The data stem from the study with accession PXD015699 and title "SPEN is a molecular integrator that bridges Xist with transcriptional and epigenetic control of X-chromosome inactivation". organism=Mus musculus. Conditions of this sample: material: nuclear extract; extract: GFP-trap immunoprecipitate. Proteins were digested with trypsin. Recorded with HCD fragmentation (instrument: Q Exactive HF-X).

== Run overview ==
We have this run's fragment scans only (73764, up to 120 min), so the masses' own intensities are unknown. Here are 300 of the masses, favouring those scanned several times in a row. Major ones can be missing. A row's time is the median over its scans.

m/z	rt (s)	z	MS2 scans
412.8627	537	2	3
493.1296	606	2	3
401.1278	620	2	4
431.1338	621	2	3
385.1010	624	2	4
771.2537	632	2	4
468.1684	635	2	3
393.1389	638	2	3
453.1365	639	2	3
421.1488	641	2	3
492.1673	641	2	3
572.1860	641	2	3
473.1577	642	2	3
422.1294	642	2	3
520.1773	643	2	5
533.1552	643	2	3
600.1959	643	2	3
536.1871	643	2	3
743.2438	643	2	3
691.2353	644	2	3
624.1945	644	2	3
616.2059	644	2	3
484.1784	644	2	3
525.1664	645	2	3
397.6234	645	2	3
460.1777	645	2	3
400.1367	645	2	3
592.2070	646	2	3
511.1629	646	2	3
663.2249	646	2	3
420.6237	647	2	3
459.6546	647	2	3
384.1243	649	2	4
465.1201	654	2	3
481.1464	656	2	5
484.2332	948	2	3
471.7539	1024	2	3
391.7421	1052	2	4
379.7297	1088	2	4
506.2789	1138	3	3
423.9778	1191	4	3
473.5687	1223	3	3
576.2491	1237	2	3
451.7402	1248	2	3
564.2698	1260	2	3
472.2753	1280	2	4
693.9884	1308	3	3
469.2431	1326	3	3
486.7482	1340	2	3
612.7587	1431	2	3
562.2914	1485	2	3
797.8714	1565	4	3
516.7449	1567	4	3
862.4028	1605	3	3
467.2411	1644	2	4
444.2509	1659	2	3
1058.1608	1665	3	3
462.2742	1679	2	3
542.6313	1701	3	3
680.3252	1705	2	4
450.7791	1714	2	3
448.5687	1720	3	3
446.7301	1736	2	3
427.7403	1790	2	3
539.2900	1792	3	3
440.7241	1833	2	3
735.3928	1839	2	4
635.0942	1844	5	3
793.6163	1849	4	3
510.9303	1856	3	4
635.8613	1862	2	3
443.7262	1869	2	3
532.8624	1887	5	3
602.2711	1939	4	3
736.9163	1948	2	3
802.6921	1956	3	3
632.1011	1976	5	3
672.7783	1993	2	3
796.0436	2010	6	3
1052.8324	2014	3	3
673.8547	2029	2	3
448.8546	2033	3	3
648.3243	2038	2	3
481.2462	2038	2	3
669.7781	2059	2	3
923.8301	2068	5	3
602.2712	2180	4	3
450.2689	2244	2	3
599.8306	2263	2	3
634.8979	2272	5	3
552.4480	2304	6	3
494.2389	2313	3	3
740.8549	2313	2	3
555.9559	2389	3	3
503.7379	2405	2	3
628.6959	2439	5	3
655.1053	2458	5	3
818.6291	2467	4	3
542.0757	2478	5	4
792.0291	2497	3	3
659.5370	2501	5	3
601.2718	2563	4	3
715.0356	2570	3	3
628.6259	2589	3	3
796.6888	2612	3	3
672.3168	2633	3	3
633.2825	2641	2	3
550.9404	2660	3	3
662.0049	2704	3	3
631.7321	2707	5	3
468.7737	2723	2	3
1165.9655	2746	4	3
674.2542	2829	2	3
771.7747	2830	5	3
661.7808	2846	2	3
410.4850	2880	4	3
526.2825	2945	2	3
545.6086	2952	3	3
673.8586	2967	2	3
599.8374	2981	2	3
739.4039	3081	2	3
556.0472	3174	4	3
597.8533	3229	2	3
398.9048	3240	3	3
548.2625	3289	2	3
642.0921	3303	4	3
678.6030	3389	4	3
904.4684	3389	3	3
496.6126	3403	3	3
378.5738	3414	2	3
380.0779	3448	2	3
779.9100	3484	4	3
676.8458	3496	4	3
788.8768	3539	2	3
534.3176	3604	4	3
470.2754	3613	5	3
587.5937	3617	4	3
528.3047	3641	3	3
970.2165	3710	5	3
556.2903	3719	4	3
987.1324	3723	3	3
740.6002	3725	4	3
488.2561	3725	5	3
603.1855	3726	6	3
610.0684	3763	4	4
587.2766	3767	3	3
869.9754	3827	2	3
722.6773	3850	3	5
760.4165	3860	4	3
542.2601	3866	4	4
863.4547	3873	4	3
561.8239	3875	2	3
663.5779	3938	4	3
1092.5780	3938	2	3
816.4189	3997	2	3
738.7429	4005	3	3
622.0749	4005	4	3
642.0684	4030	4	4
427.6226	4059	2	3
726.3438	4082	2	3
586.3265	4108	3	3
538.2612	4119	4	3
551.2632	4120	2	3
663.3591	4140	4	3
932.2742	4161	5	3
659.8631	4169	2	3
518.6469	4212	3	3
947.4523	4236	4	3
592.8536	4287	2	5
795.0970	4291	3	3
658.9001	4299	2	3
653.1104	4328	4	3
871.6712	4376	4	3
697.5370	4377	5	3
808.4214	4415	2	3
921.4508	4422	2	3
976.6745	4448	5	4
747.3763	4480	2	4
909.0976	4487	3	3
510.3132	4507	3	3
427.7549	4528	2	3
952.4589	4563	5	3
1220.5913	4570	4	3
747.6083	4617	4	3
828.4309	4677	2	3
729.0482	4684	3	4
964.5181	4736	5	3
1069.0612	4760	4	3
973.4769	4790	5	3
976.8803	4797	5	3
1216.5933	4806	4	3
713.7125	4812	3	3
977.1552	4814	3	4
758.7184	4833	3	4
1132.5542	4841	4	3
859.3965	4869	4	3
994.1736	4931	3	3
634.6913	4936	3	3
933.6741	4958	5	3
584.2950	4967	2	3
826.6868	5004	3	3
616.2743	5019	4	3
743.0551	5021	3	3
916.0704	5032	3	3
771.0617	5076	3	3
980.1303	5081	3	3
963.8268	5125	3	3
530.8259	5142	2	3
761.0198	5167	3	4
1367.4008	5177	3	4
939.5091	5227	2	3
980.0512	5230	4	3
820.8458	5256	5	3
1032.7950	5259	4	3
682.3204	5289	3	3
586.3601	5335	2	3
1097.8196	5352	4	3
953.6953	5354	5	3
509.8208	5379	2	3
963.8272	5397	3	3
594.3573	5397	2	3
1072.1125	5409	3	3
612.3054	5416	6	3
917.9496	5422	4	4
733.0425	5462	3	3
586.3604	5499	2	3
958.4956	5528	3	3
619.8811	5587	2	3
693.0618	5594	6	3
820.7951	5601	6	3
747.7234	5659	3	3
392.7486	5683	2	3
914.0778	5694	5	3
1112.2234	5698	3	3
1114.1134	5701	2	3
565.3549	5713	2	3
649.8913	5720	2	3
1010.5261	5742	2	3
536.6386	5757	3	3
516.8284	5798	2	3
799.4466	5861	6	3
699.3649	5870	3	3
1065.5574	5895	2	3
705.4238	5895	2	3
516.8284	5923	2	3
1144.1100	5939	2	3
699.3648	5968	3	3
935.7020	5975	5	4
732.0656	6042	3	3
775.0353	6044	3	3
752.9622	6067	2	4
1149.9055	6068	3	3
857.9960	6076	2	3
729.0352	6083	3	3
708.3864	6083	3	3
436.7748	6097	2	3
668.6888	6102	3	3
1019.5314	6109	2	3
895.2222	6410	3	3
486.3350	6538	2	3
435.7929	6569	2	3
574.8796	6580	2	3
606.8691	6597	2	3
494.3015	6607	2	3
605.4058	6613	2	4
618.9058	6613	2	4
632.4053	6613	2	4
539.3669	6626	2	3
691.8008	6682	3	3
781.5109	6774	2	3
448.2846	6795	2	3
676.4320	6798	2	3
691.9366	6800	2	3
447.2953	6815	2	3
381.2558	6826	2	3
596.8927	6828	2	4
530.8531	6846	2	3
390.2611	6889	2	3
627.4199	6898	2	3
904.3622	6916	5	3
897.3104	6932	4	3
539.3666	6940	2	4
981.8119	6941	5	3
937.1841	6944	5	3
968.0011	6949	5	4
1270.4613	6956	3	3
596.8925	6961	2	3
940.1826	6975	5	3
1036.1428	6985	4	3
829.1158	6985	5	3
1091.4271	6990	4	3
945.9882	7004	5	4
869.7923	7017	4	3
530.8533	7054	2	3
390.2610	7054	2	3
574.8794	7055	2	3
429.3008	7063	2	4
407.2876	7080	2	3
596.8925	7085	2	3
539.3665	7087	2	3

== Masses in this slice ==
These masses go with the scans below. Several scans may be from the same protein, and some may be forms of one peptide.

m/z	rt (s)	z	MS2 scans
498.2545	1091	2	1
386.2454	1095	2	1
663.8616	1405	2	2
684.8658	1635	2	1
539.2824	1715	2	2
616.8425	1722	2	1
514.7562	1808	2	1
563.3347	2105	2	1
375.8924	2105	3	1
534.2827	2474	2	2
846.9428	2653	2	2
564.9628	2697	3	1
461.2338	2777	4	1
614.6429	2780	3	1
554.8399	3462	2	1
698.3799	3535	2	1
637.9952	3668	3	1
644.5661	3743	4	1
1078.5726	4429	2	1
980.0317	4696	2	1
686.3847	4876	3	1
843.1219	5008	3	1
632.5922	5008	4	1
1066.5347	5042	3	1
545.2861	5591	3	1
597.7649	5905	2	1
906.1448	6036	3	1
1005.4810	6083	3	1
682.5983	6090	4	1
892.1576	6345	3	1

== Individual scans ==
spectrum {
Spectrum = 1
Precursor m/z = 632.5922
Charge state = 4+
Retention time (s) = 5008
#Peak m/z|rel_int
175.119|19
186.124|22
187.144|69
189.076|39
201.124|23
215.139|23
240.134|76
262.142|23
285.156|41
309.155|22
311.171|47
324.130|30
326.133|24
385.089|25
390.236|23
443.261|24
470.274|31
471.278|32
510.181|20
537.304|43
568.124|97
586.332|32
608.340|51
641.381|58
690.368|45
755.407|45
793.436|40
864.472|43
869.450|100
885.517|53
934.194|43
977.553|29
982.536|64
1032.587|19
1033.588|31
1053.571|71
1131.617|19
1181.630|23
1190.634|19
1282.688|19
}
Peak identities:
* 262.142 = y2
* 285.156 = b3
* 390.236 = y3
* 537.304 = y4
* 608.340 = y5
* 690.368 = y12^2
* 755.407 = y6
* 869.450 = y7
* 982.536 = y8
* 1053.571 = y9
* 1181.630 = y10
* 1282.688 = y11
Top candidate: GNLANVIRYFPTQALNFAFKDK [confident]
From: ADP/ATP translocase 2 (Slc25a5, P51881) (or a close relative)

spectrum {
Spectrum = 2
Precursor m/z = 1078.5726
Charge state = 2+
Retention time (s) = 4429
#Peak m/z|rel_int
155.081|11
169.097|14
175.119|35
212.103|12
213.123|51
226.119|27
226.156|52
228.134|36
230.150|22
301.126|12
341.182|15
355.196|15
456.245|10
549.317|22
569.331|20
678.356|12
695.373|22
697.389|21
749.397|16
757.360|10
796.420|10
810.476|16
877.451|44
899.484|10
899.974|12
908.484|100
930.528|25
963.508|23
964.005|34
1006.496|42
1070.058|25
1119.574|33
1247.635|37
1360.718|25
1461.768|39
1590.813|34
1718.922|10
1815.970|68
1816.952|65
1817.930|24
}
Peak identities:
* 175.119 = y1
* 213.123 = b2
* 226.119 = QP internal
* 226.156 = PK internal
* 228.134 = VQ internal
* 341.182 = b3
* 355.196 = PKE internal
* 456.245 = PKET internal
* 549.317 = y5
* 569.331 = PKETL internal
* 678.356 = y6
* 695.373 = b6
* 697.389 = PKETLQ internal
* 749.397 = y7
* 796.420 = b7
* 877.451 = y9
* 899.484 = y17-18^2
* 899.974 = y17-17^2
* 908.484 = y17^2
* 963.508 = y18-18^2
* 964.005 = y18-17^2
* 1006.496 = y10
* 1070.058 = precursor-17^2
* 1119.574 = y11
* 1247.635 = y12
* 1360.718 = y13
* 1461.768 = y14
* 1590.813 = y15
* 1718.922 = y16
* 1815.970 = y17
Top candidate: (ac)-AVQPKETLQLEGAAEAGFVR [confident]
From: DNA mismatch repair protein Msh2 (Msh2, P43247)

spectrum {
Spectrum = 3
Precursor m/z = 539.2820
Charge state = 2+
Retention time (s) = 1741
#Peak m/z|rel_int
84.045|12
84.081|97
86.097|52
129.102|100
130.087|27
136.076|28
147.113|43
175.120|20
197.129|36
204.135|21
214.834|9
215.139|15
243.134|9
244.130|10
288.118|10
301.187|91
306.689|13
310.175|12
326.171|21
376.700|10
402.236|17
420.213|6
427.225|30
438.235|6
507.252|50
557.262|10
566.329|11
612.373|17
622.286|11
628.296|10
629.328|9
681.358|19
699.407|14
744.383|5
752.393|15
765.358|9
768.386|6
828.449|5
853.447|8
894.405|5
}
Peak identities:
* 84.045 = a1
* 84.081 = imm K-17
* 86.097 = imm L/I
* 129.102 = y1-18
* 130.087 = y1-17
* 136.076 = imm Y
* 147.113 = y1
* 197.129 = a2
* 288.118 = TAD internal
* 310.175 = y2
* 326.171 = b3
* 376.700 = y6^2
* 427.225 = y7^2
* 438.235 = y3
* 566.329 = y4
* 681.358 = y5
* 752.393 = y6
* 768.386 = b7
* 853.447 = y7
Top candidate: (pyro)-QITADKQYK [confident]
From: ADP/ATP translocase 2 (Slc25a5, P51881)
Apparently also in the isolation window: KDSSKELESPLTPGK (3+, m/z 539.29): y2 204.135, b2 244.130, y3 301.187, y4 402.236, y6 612.373, y7 699.407, y8 828.449

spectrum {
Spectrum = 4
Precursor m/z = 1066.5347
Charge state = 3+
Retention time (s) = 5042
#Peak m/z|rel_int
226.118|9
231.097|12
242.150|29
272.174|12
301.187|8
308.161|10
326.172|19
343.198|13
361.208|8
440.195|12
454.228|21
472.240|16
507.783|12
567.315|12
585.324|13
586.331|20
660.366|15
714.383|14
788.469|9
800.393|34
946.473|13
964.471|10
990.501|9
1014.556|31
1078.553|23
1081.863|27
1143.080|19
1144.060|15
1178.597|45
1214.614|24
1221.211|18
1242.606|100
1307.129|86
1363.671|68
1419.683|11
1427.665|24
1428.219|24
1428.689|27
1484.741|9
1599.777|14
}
Peak identities:
* 231.097 = b2
* 242.150 = LQ internal
* 326.172 = b3-18
* 343.198 = TLQ internal
* 454.228 = b4-18
* 472.240 = b4
* 507.783 = y9^2
* 567.315 = b5-18
* 585.324 = b5
* 660.366 = y6
* 788.469 = y7
* 1014.556 = y9
* 1078.553 = y19^2
* 1143.080 = y20^2
* 1178.597 = y21^2
* 1242.606 = y23^2
* 1307.129 = y24^2
* 1363.671 = y25^2
Top candidate: ETLQLEGAAEAGFVRFFEGMPEKPSTTVR [probable]
From: DNA mismatch repair protein Msh2 (Msh2, P43247)

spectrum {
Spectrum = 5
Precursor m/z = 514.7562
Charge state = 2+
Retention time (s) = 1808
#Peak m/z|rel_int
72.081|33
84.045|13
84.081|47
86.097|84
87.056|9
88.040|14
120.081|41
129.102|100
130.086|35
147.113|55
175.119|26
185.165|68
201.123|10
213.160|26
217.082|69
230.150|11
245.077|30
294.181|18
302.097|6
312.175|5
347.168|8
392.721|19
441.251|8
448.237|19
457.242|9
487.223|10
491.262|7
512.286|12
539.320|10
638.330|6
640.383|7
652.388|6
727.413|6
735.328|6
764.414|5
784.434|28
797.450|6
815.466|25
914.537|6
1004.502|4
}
Peak identities:
* 84.045 = imm E-18
* 84.081 = imm K-17
* 88.040 = a1
* 120.081 = imm F
* 129.102 = y1-18
* 130.086 = y1-17
* 147.113 = y1
* 217.082 = a2
* 245.077 = b2
* 294.181 = y2
* 302.097 = b3
* 392.721 = y7^2
* 441.251 = y3
* 448.237 = y8-18^2
* 457.242 = y8^2
* 512.286 = y4
* 640.383 = y5
* 727.413 = y6
* 735.328 = b7
* 784.434 = y7
Top candidate: DEGSKAFFK [confident]
From: ADP/ATP translocase 2 (Slc25a5, P51881)

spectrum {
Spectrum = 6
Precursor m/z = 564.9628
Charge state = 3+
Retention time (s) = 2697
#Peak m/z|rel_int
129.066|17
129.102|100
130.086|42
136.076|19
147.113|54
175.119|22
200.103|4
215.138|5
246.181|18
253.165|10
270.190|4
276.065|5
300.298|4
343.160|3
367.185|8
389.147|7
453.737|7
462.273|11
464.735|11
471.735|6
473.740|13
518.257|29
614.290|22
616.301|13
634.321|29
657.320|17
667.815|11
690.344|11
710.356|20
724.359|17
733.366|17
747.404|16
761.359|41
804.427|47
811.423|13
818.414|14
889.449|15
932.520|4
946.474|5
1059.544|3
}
Peak identities:
* 129.066 = b2
* 129.102 = y1-18
* 130.086 = y1-17
* 147.113 = y1
* 200.103 = b3
* 246.181 = y2
* 276.065 = GDC internal
* 343.160 = GLGD internal
* 389.147 = LGDC internal
* 462.273 = y4
* 464.735 = b9-18^2
* 473.740 = b9^2
* 614.290 = b6
* 616.301 = b12^2
* 634.321 = y6
* 667.815 = b13^2
* 724.359 = b14^2
* 733.366 = a7
* 747.404 = y7
* 761.359 = b7
* 804.427 = y8
* 811.423 = y15^2
* 889.449 = b8
* 932.520 = y9
* 946.474 = b9
* 1059.544 = b10
Top candidate: AGAEREFKGLGDCLVK [confident]
From: ADP/ATP translocase 2 (Slc25a5, P51881)

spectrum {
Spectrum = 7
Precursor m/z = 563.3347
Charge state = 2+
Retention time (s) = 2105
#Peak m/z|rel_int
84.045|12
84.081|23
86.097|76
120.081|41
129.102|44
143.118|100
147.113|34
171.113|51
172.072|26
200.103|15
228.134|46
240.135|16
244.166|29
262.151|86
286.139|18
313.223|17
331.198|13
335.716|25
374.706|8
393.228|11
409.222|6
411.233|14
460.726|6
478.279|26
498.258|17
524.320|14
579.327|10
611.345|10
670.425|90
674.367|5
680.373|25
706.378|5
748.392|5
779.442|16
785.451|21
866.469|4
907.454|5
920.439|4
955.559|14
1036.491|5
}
Peak identities:
* 84.045 = imm Q-17
* 84.081 = imm K-17
* 86.097 = imm L/I
* 129.102 = y1-18
* 143.118 = a2
* 147.113 = y1
* 171.113 = b2
* 228.134 = b3
* 286.139 = GLD internal
* 335.716 = y6^2
* 393.228 = y7^2
* 411.233 = PGKQ internal
* 478.279 = y9^2
* 524.320 = PGKQI internal
* 670.425 = y6
* 785.451 = y7
* 866.469 = b9
* 955.559 = y9
Top candidate: GLGLDPGKQIK [confident]
From: DNA mismatch repair protein Msh2 (Msh2, P43247)

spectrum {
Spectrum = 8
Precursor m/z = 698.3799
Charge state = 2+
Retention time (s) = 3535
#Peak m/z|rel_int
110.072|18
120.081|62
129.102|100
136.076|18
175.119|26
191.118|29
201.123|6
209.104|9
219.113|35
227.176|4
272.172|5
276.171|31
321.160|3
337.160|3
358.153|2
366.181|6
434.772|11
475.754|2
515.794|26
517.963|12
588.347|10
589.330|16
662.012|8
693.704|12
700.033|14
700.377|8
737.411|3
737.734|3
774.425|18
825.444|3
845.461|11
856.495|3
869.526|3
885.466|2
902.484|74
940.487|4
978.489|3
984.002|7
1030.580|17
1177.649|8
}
Peak identities:
* 120.081 = imm F
* 175.119 = y1
* 191.118 = a2
* 219.113 = b2
* 276.171 = FK internal
* 366.181 = b3
* 515.794 = y9^2
* 588.347 = y5
* 589.330 = y10^2
* 774.425 = y6
* 845.461 = y7
* 885.466 = y8-17
* 902.484 = y8
* 1030.580 = y9
* 1177.649 = y10
Top candidate: AFFKGAWSNVLR [confident]
From: ADP/ATP translocase 2 (Slc25a5, P51881) (or a close relative)

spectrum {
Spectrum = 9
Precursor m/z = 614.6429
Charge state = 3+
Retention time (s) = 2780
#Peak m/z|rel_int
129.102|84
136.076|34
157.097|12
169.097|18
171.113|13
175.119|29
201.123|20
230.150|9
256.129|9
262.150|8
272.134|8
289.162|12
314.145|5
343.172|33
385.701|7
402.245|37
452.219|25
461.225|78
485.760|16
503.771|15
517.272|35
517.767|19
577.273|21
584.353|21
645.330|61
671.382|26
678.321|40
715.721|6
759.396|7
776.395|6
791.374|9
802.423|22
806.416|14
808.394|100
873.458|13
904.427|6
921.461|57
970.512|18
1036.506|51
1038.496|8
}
Peak identities:
* 136.076 = imm Y
* 175.119 = y1
* 230.150 = TK internal
* 272.134 = y2-17
* 289.162 = y2
* 343.172 = b3
* 402.245 = y3
* 452.219 = b8-18^2
* 461.225 = b8^2
* 517.272 = y4
* 517.767 = b9^2
* 577.273 = b5
* 645.330 = y5
* 678.321 = b6
* 791.374 = y6-17
* 806.416 = b7
* 808.394 = y6
* 921.461 = precursor^2
* 1036.506 = y8
Top candidate: RADFSTKDIYQDLNR [confident]
From: DNA mismatch repair protein Msh2 (Msh2, P43247)

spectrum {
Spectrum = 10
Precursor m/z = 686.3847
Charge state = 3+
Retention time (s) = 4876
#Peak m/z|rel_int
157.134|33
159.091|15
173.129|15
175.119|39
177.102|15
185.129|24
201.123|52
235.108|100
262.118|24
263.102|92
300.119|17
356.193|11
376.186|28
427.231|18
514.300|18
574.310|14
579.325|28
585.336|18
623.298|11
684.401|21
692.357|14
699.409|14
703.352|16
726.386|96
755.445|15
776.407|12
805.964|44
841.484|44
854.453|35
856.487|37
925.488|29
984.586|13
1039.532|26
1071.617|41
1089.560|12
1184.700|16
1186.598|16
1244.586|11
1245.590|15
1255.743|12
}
Peak identities:
* 173.129 = IS-28 internal
* 175.119 = y1
* 201.123 = IS internal
* 235.108 = a2
* 263.102 = b2
* 376.186 = b3
* 514.300 = y4
* 585.336 = y5
* 684.401 = y6
* 699.409 = y14^2
* 755.445 = y7
* 805.964 = y17^2
* 841.484 = y18^2
* 856.487 = y8
* 984.586 = y9
* 1071.617 = y10
* 1184.700 = y11
* 1255.743 = y12
Top candidate: DFLAGGVAAAISKTAVAPIER [confident]
From: ADP/ATP translocase 2 (Slc25a5, P51881)
Apparently also in the isolation window: ALFNAQFGSIFR (2+, m/z 685.86): b2 185.129, y5 579.325, y7 854.453, y8 925.488, y9 1039.532, y10 1186.598

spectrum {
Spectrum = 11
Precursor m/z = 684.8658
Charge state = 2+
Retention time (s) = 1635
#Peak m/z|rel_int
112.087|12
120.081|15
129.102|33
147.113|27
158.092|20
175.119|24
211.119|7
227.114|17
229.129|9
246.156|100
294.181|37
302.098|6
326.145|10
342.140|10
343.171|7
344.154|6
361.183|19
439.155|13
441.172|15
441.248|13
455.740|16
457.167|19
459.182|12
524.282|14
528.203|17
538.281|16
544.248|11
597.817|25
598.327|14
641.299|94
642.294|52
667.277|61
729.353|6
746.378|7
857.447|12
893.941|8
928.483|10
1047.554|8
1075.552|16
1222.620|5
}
Relative to scan 5, the neutral mass is about 340.22 Da heavier. Recurring here: that scan's y1, y2 and y3. Moved by the same mass: that scan's b7 to 1075.552 (b10 here).
Peak identities:
* 112.087 = imm R-17
* 120.081 = imm F
* 129.102 = y1-18
* 147.113 = y1
* 294.181 = y2
* 302.098 = DEG internal
* 343.171 = ARD internal
* 441.248 = y3
* 455.740 = b9-18^2
* 538.281 = b10^2
* 729.353 = b7
* 857.447 = b8
* 928.483 = b9
* 1047.554 = a10
* 1075.552 = b10
* 1222.620 = b11
Top candidate: IARDEGSKAFFK [probable]
From: ADP/ATP translocase 2 (Slc25a5, P51881)

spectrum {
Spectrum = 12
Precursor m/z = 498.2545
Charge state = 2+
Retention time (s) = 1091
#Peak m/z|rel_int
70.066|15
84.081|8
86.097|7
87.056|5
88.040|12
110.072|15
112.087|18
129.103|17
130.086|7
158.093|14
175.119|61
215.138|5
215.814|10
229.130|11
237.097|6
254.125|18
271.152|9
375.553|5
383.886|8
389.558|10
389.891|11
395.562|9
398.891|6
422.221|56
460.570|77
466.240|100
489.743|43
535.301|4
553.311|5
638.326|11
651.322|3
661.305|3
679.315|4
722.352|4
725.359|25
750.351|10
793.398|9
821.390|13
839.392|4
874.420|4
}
Peak identities:
* 87.056 = a1
* 112.087 = imm R-17
* 158.093 = y1-17
* 175.119 = y1
* 229.130 = y2-17
* 254.125 = b2-17
* 271.152 = b2
* 489.743 = precursor-17^2
* 638.326 = y6
* 651.322 = a6
* 661.305 = b6-18
* 679.315 = b6
* 725.359 = y7
* 750.351 = b7
* 793.398 = a8
* 821.390 = b8
Top candidate: NRSFSSAAR [confident]
From: Nuclear pore complex protein Nup155 (Nup155, Q99P88)

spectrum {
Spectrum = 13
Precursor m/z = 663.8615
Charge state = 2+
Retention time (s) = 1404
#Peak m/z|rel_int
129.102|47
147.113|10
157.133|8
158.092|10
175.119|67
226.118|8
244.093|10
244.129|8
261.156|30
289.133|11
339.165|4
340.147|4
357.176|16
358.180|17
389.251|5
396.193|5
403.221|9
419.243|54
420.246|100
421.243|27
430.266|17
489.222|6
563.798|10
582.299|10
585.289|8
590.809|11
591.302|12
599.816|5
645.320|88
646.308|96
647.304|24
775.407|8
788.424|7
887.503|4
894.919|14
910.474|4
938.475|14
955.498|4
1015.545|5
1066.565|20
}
Peak identities:
* 129.102 = y1-18
* 147.113 = y1
* 244.129 = y2-17
* 261.156 = y2
* 389.251 = y3
* 582.299 = b9-17^2
* 590.809 = b9^2
* 775.407 = b6
* 910.474 = a7
* 938.475 = b7
* 1066.565 = b8
Top candidate: QYRVEVYKNK [probable]
From: DNA mismatch repair protein Msh2 (Msh2, P43247)

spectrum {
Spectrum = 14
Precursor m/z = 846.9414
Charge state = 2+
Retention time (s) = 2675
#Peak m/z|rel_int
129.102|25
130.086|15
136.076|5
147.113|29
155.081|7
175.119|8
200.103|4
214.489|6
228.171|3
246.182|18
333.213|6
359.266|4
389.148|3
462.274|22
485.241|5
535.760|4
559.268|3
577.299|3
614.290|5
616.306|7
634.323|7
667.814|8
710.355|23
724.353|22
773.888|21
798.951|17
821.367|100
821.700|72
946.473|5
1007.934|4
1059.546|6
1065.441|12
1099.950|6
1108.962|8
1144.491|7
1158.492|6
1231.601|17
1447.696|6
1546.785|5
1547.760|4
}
Same neutral mass as scan 6, at another charge and at about the same time. Shared peaks include scan 6's b9, b12^2, b13^2, b14^2, y1, y2, y4 and y6.
Peak identities:
* 129.102 = y1-18
* 130.086 = y1-17
* 147.113 = y1
* 200.103 = b3
* 228.171 = y2-18
* 246.182 = y2
* 359.266 = y3
* 389.148 = LGDC internal
* 462.274 = y4
* 485.241 = b5
* 577.299 = y5
* 614.290 = b6
* 616.306 = b12^2
* 634.323 = y6
* 667.814 = b13^2
* 724.353 = b14^2
* 773.888 = b15^2
* 946.473 = b9
* 1231.601 = b12
* 1447.696 = b14
Top candidate: AGAEREFKGLGDCLVK [confident]
From: ADP/ATP translocase 2 (Slc25a5, P51881)

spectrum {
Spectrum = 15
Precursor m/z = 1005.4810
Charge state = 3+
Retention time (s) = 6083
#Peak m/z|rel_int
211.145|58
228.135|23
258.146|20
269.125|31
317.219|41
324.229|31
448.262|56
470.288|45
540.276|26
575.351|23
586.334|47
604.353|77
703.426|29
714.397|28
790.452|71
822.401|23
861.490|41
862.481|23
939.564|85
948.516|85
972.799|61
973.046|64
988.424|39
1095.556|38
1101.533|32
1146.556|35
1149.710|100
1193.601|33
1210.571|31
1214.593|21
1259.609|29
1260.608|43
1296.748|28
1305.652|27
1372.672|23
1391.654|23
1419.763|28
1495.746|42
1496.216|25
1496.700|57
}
Peak identities:
* 228.135 = a3
* 258.146 = ASV internal
* 269.125 = PGN internal
* 317.219 = y3
* 448.262 = y4
* 540.276 = b6
* 604.353 = y6
* 703.426 = y7
* 790.452 = y8
* 861.490 = y9
* 948.516 = y10
* 1095.556 = y11
* 1210.571 = y12
* 1259.609 = b12
* 1260.608 = b12 M+1
* 1372.672 = b13
Top candidate: ASPGNLSQFEDILFGNNDM(ox)SASVGVMGIK [probable]
From: DNA mismatch repair protein Msh2 (Msh2, P43247)

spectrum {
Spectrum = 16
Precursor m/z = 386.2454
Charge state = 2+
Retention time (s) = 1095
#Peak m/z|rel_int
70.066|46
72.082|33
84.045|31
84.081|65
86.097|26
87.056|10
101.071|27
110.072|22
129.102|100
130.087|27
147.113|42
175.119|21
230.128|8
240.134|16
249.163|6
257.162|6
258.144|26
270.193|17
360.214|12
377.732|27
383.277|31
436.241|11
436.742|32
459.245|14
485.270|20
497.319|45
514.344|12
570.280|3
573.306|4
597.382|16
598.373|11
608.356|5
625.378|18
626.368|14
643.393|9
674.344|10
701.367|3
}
Peak identities: nothing assigned
Top candidate: unassigned

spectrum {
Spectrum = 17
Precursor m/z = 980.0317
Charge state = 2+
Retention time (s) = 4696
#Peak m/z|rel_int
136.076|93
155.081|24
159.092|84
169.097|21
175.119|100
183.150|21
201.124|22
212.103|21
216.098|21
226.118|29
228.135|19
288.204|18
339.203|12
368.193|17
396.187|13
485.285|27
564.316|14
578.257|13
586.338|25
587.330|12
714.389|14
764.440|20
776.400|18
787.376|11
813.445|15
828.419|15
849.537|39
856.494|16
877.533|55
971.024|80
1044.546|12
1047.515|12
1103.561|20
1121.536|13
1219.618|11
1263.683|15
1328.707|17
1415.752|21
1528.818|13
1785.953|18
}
Peak identities:
* 159.092 = imm W
* 175.119 = y1
* 288.204 = y2
* 396.187 = b4-18
* 764.440 = y13-18^2
* 856.494 = y8
* 971.024 = precursor-18^2
* 1103.561 = b9
* 1328.707 = y11-17
* 1415.752 = y12-17
* 1528.818 = y13-17
Top candidate: EQGVLSFWRGNLANVIR [possible]
From: ADP/ATP translocase 2 (Slc25a5, P51881), if the peptide is right

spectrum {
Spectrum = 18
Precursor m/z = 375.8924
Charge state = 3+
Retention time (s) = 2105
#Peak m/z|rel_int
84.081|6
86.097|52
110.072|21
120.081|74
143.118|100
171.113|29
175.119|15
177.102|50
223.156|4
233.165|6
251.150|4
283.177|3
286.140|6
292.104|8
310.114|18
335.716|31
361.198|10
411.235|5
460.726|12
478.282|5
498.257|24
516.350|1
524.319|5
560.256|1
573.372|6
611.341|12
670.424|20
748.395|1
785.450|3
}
Same neutral mass as scan 7, at another charge and at about the same time. Shared peaks include scan 7's b2, y6, y6^2, y7 and y9^2.
Peak identities:
* 84.081 = imm K-17
* 86.097 = imm L/I
* 143.118 = a2
* 171.113 = b2
* 283.177 = PGK internal
* 286.140 = GLD internal
* 335.716 = y6^2
* 361.198 = b8-17^2
* 411.235 = PGKQ internal
* 478.282 = y9^2
* 516.350 = y4
* 524.319 = PGKQI internal
* 573.372 = y5
* 670.424 = y6
* 785.450 = y7
Top candidate: GLGLDPGKQIK [confident]
From: DNA mismatch repair protein Msh2 (Msh2, P43247)

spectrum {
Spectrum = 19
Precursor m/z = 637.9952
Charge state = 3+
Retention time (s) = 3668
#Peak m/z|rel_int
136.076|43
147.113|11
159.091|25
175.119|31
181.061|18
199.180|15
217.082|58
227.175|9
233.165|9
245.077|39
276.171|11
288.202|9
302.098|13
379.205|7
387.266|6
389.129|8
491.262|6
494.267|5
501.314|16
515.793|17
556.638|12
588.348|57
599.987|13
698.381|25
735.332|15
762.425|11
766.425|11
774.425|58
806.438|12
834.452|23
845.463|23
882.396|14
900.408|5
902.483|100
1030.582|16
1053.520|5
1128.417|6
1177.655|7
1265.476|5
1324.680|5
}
Compared with scan 8, the neutral mass is about 516.22 Da heavier. Shared peaks include scan 8's y1, y5, y6, y7, y8, y9, y9^2 and y10. Shifted by that mass: scan 8's b2 to 735.332 (b7 here), b3 to 882.396 (b8 here).
Peak identities:
* 159.091 = imm W
* 175.119 = y1
* 217.082 = a2
* 245.077 = b2
* 276.171 = FK internal
* 288.202 = y2
* 302.098 = b3
* 379.205 = y6-17^2
* 389.129 = b4
* 501.314 = y4
* 515.793 = y9^2
* 556.638 = y15^3
* 588.348 = y5
* 698.381 = y12^2
* 735.332 = b7
* 762.425 = y13^2
* 774.425 = y6
* 834.452 = y15^2
* 845.463 = y7
* 882.396 = b8
* 902.483 = y8
* 1030.582 = y9
* 1177.655 = y10
Top candidate: DEGSKAFFKGAWSNVLR [confident]
From: ADP/ATP translocase 2 (Slc25a5, P51881)

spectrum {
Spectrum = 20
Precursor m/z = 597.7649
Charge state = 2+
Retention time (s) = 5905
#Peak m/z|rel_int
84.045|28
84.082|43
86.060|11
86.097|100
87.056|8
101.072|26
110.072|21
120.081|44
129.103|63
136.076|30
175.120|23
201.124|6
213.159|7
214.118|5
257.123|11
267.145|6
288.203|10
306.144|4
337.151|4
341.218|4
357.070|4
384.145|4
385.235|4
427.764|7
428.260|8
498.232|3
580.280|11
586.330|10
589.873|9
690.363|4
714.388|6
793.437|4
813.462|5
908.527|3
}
Peak identities: nothing assigned
Top candidate: none found

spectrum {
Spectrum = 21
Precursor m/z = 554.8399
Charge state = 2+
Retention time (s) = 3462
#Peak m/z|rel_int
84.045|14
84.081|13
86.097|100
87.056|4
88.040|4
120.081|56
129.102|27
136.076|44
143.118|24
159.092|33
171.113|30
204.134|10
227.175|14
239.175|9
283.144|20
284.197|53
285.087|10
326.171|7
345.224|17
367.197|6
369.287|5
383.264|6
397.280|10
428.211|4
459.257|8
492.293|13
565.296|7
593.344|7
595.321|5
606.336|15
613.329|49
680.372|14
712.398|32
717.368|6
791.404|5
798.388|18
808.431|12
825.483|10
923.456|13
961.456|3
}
Peak identities:
* 84.081 = imm K-17
* 86.097 = imm L/I
* 129.102 = y1-18
* 143.118 = a2
* 171.113 = b2
* 204.134 = y2
* 227.175 = IL internal
* 284.197 = b3
* 369.287 = a4
* 383.264 = LLVG internal
* 397.280 = b4
* 459.257 = y5
* 595.321 = y7-18
* 613.329 = y7
* 712.398 = y8
* 825.483 = y9
Top candidate: GILLVGPPGTGK [confident]
From: ATP-dependent zinc metalloprotease YME1L1 (Yme1l1, O88967)
Apparently also in the isolation window: WDQSTFIGR (2+, m/z 555.27): y3 345.224, y4 492.293, y5 593.344, y6 680.372, y7 808.431, y8 923.456

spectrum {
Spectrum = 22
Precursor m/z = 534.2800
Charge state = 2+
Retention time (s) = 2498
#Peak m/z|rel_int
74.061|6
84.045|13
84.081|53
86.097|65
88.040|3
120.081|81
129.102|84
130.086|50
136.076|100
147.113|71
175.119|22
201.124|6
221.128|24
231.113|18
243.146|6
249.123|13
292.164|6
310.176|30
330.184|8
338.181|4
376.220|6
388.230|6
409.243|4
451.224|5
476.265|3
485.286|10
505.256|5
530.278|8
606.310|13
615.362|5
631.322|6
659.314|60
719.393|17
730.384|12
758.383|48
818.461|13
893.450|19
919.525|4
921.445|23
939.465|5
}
Peak identities:
* 84.045 = a1
* 84.081 = imm K-17
* 129.102 = y1-18
* 130.086 = y1-17
* 136.076 = imm Y
* 147.113 = y1
* 292.164 = y2-18
* 310.176 = y2
* 388.230 = y6-18^2
* 409.243 = y3
* 631.322 = a5
* 659.314 = b5
* 730.384 = a6
* 758.383 = b6
* 893.450 = a7
* 921.445 = b7
Top candidate: (pyro)-QYRVEVYK [confident]
From: DNA mismatch repair protein Msh2 (Msh2, P43247)
Apparently also in the isolation window: FTVLTESAAK (2+, m/z 533.79): b2 249.123, y4 376.220, y6 606.310, y7 719.393, y8 818.461

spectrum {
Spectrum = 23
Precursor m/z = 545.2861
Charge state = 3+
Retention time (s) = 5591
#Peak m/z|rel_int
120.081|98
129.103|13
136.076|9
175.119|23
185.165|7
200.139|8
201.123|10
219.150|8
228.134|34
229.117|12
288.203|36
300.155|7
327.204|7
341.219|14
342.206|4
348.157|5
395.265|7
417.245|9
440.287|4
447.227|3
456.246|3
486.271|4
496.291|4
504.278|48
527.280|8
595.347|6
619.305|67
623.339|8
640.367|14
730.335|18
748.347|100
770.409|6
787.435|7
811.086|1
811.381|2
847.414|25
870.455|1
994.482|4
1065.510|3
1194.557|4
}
Peak identities:
* 120.081 = imm F
* 175.119 = y1
* 200.139 = a2
* 201.123 = VE-28 internal
* 228.134 = b2
* 229.117 = VE internal
* 288.203 = y2
* 300.155 = VEA internal
* 327.204 = NLV internal
* 341.219 = b3
* 348.157 = EAF internal
* 417.245 = y3
* 440.287 = b4
* 447.227 = VEAF internal
* 456.246 = NLVE internal
* 486.271 = y4-18
* 504.278 = y4
* 619.305 = y5
* 623.339 = b6-17
* 640.367 = b6
* 730.335 = y6-18
* 748.347 = y6
* 770.409 = b7-17
* 787.435 = b7
* 847.414 = y7
* 994.482 = y8
* 1194.557 = y10
Top candidate: LNLVEAFVEDSELR [confident]
From: DNA mismatch repair protein Msh2 (Msh2, P43247)

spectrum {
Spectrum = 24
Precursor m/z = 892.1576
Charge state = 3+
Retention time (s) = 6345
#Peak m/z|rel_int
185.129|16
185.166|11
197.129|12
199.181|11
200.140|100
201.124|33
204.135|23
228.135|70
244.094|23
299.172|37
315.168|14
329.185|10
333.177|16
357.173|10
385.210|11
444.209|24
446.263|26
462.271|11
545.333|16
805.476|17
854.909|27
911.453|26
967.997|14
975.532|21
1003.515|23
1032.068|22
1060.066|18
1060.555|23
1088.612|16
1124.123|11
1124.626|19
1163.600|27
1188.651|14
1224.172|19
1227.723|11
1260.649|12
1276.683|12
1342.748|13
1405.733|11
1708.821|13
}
Peak identities:
* 185.129 = LA internal
* 200.140 = a2
* 204.135 = y2
* 228.135 = b2
* 299.172 = b3
* 315.168 = y3-18
* 329.185 = AKE internal
* 333.177 = y3
* 385.210 = LAEA internal
* 444.209 = DAKE internal
* 446.263 = y4
* 545.333 = y5
* 975.532 = y17^2
* 1032.068 = y18^2
* 1088.612 = y19^2
* 1124.123 = y20^2
* 1124.626 = y20^2 M+1
* 1188.651 = y21^2
* 1224.172 = y22^2
* 1227.723 = y11
* 1342.748 = y12
Top candidate: NLAEALLTYETLDAKEIQIVLEGK [confident]
From: ATP-dependent zinc metalloprotease YME1L1 (Yme1l1, O88967)

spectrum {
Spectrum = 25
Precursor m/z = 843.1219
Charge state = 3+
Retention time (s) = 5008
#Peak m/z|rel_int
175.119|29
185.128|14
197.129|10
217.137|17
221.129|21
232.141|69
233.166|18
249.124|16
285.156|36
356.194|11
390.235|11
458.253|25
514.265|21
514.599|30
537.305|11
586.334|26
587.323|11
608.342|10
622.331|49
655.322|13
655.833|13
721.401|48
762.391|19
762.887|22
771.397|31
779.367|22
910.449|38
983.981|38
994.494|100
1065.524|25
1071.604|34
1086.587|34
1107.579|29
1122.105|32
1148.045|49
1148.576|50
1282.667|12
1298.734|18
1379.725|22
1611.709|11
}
The same neutral mass as scan 1, in a different charge state and at about the same time. Recurring here: scan 1's b3, y3, y4 and y5.
Peak identities:
* 285.156 = b3
* 356.194 = b4
* 390.235 = y3
* 537.305 = y4
* 608.342 = y5
* 1086.587 = y18^2
* 1122.105 = y19^2
* 1379.725 = y12
Top candidate: GNLANVIRYFPTQALNFAFKDK [probable]
From: ADP/ATP translocase 2 (Slc25a5, P51881) (or a close relative)
Apparently also in the isolation window: TFGQKPVKFQLEDDGEFYMIGSEVGNYLR (4+, m/z 842.66): y1 175.119, b2 249.124, y5 622.331, y6 721.401, y9 994.494, y10 1107.579

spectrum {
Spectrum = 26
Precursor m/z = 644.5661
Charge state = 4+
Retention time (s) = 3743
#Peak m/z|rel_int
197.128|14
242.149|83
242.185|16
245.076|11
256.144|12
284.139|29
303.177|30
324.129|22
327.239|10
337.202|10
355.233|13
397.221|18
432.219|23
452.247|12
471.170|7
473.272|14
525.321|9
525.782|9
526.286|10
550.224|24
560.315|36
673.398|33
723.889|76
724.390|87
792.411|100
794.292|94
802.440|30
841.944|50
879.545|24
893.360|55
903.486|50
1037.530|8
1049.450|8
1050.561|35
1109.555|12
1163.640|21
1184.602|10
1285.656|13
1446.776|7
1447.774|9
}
Peak identities:
* 324.129 = b3
* 471.170 = PEED internal
* 550.224 = b5
* 792.411 = y13^2
* 794.292 = b7
* 841.944 = y14^2
* 893.360 = b8
* 1037.530 = y8
* 1049.450 = b10
* 1184.602 = y9
* 1285.656 = y10
Top candidate: HGEPEEDVVGLQTFQERLNSYK [probable]
From: Nuclear pore complex protein Nup155 (Nup155, Q99P88)
Apparently also in the isolation window: GALLKPWLFTEIKEQR (3+, m/z 643.70): b3 242.149, y2 303.177, b4 355.233, y3 432.219, y4 560.315, y5 673.398, y6 802.440, b8 879.545, y7 903.486, y8 1050.561, y9 1163.640, y11 1446.776

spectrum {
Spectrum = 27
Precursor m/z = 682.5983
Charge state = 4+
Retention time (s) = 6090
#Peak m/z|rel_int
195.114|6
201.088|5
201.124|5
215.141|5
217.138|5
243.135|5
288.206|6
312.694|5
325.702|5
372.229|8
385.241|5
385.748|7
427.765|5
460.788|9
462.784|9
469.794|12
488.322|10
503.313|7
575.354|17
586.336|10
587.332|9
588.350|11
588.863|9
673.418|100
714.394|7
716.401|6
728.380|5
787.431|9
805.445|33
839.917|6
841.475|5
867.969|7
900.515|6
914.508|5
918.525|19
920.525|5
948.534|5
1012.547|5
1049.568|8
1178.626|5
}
Peak identities:
* 288.206 = y2
* 488.322 = y4
* 839.917 = b17^2
* 1012.547 = b11
* 1049.568 = y9
* 1178.626 = y10
Top candidate: VGAGDSQLKGVSTFMAEM(ox)LETASILR [possible]
From: DNA mismatch repair protein Msh2 (Msh2, P43247), if the peptide is right

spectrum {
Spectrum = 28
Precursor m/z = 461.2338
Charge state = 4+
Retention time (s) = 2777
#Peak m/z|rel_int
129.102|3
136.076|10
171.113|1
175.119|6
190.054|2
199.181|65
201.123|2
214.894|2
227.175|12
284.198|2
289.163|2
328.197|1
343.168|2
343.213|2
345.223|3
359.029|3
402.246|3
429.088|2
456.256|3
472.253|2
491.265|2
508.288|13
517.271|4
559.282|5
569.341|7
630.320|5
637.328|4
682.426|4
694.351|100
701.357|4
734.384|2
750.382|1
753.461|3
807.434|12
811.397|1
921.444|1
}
The same neutral mass as scan 9, at another charge and at about the same time. Shared peaks include scan 9's b3, y1, y2, y3 and y4.
Peak identities:
* 136.076 = imm Y
* 175.119 = y1
* 289.163 = y2
* 343.168 = b3
* 402.246 = y3
* 517.271 = y4
* 750.382 = y12^2
* 921.444 = b8
Top candidate: RADFSTKDIYQDLNR [probable]
From: DNA mismatch repair protein Msh2 (Msh2, P43247)
Apparently also in the isolation window: LIGEYGLR (2+, m/z 460.76): b2 227.175, b3 284.198, y3 345.223, y4 508.288, y5 637.328, y6 694.351, y7 807.434

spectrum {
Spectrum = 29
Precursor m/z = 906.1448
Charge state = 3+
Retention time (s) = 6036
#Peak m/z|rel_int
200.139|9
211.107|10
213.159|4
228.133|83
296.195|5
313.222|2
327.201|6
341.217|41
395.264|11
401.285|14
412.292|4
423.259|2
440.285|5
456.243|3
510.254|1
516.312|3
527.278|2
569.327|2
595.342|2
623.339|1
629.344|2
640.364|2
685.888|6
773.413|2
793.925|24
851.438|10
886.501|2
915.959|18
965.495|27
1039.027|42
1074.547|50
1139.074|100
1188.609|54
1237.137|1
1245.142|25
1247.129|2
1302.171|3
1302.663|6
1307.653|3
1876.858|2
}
Against scan 23, the neutral mass is about 1082.58 Da heavier. Recurring here: scan 23's b2, b3, b4 and b6.
Peak identities:
* 200.139 = a2
* 211.107 = b2-17
* 213.159 = LV internal
* 228.133 = b2
* 313.222 = a3
* 327.201 = NLV internal
* 341.217 = b3
* 401.285 = y3
* 412.292 = a4
* 423.259 = b4-17
* 440.285 = b4
* 456.243 = NLVE internal
* 516.312 = y4
* 569.327 = b5
* 623.339 = b6-17
* 629.344 = y10^2
* 640.364 = b6
* 685.888 = y11^2
* 773.413 = y6
* 793.925 = y13^2
* 851.438 = y14^2
* 886.501 = b8
* 915.959 = b16^2
* 965.495 = y16^2
* 1039.027 = y17^2
* 1074.547 = y18^2
* 1139.074 = y19^2
* 1188.609 = y20^2
* 1245.142 = y21^2
* 1302.171 = y22^2
* 1302.663 = y22^2 M+1
Top candidate: LNLVEAFVEDSELRQSLQEDLLR [confident]
From: DNA mismatch repair protein Msh2 (Msh2, P43247)

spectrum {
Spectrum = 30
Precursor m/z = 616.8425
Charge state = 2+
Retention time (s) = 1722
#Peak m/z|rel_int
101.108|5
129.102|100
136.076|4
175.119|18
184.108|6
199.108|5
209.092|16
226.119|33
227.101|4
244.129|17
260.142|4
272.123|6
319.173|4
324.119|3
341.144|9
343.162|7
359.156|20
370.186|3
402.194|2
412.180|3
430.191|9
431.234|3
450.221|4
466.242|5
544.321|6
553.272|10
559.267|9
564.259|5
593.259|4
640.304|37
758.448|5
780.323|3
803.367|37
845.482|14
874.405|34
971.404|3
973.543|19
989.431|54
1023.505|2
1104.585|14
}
Peak identities:
* 101.108 = a1
* 175.119 = y1
* 260.142 = b2
* 370.186 = b3-18
* 431.234 = y4
* 544.321 = y5
* 758.448 = y7
* 845.482 = y8
* 973.543 = y9
* 1104.585 = y10
Top candidate: KMQSTLINAAR [confident]
From: DNA mismatch repair protein Msh2 (Msh2, P43247)

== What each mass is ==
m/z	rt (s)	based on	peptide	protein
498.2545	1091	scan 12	NRSFSSAAR	Nup155
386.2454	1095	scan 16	unknown	-
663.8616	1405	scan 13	QYRVEVYKNK	Msh2
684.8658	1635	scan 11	IARDEGSKAFFK	Slc25a5
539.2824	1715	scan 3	(pyro)-QITADKQYK	Slc25a5
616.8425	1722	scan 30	KMQSTLINAAR	Msh2
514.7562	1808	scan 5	DEGSKAFFK	Slc25a5
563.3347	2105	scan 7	GLGLDPGKQIK	Msh2
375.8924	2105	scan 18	GLGLDPGKQIK	Msh2
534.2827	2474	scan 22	(pyro)-QYRVEVYK	Msh2
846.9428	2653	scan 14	AGAEREFKGLGDCLVK	Slc25a5
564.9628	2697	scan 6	AGAEREFKGLGDCLVK	Slc25a5
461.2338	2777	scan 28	RADFSTKDIYQDLNR	Msh2
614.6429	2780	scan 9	RADFSTKDIYQDLNR	Msh2
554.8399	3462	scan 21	GILLVGPPGTGK	Yme1l1
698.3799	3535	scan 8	AFFKGAWSNVLR	Slc25a5 (or a close relative)
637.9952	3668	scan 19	DEGSKAFFKGAWSNVLR	Slc25a5
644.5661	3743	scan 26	HGEPEEDVVGLQTFQERLNSYK	Nup155
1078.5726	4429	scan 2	(ac)-AVQPKETLQLEGAAEAGFVR	Msh2
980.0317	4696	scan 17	EQGVLSFWRGNLANVIR (uncertain)	Slc25a5, if the peptide is right
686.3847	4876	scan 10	DFLAGGVAAAISKTAVAPIER	Slc25a5
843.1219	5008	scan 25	GNLANVIRYFPTQALNFAFKDK	Slc25a5 (or a close relative)
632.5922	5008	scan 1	GNLANVIRYFPTQALNFAFKDK	Slc25a5 (or a close relative)
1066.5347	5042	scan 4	ETLQLEGAAEAGFVRFFEGMPEKPSTTVR	Msh2
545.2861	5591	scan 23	LNLVEAFVEDSELR	Msh2
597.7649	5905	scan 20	unknown	-
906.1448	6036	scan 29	LNLVEAFVEDSELRQSLQEDLLR	Msh2
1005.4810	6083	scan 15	ASPGNLSQFEDILFGNNDM(ox)SASVGVMGIK	Msh2
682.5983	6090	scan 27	VGAGDSQLKGVSTFMAEM(ox)LETASILR (uncertain)	Msh2, if the peptide is right
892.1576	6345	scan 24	NLAEALLTYETLDAKEIQIVLEGK	Yme1l1

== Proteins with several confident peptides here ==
- Scans 1, 3, 5, 6, 8, 10, 11, 14, 19 and 25: 8 peptides of ADP/ATP translocase 2 (Slc25a5, P51881). These scans cover residues 11-31, 44-52, 73-94, 148-163 and 261-280 of its 298 residues. 2 of the peptides could also come from a close relative. Scan 17 may belong here too.
- Scans 2, 4, 7, 9, 13, 15, 18, 22, 23, 28, 29 and 30: 10 peptides of DNA mismatch repair protein Msh2 (Msh2, P43247). These scans cover residues 2-35, 97-106, 123-151, 229-243, 360-382 and 491-512 of its 935 residues. Scan 27 may belong here too.
- Scans 12 and 26: 2 peptides of Nuclear pore complex protein Nup155 (Nup155, Q99P88). These scans cover residues 952-973 and 1088-1096 of its 1391 residues.
- Scans 21 and 24: 2 peptides of ATP-dependent zinc metalloprotease YME1L1 (Yme1l1, O88967). These scans cover residues 316-327 and 687-710 of its 715 residues.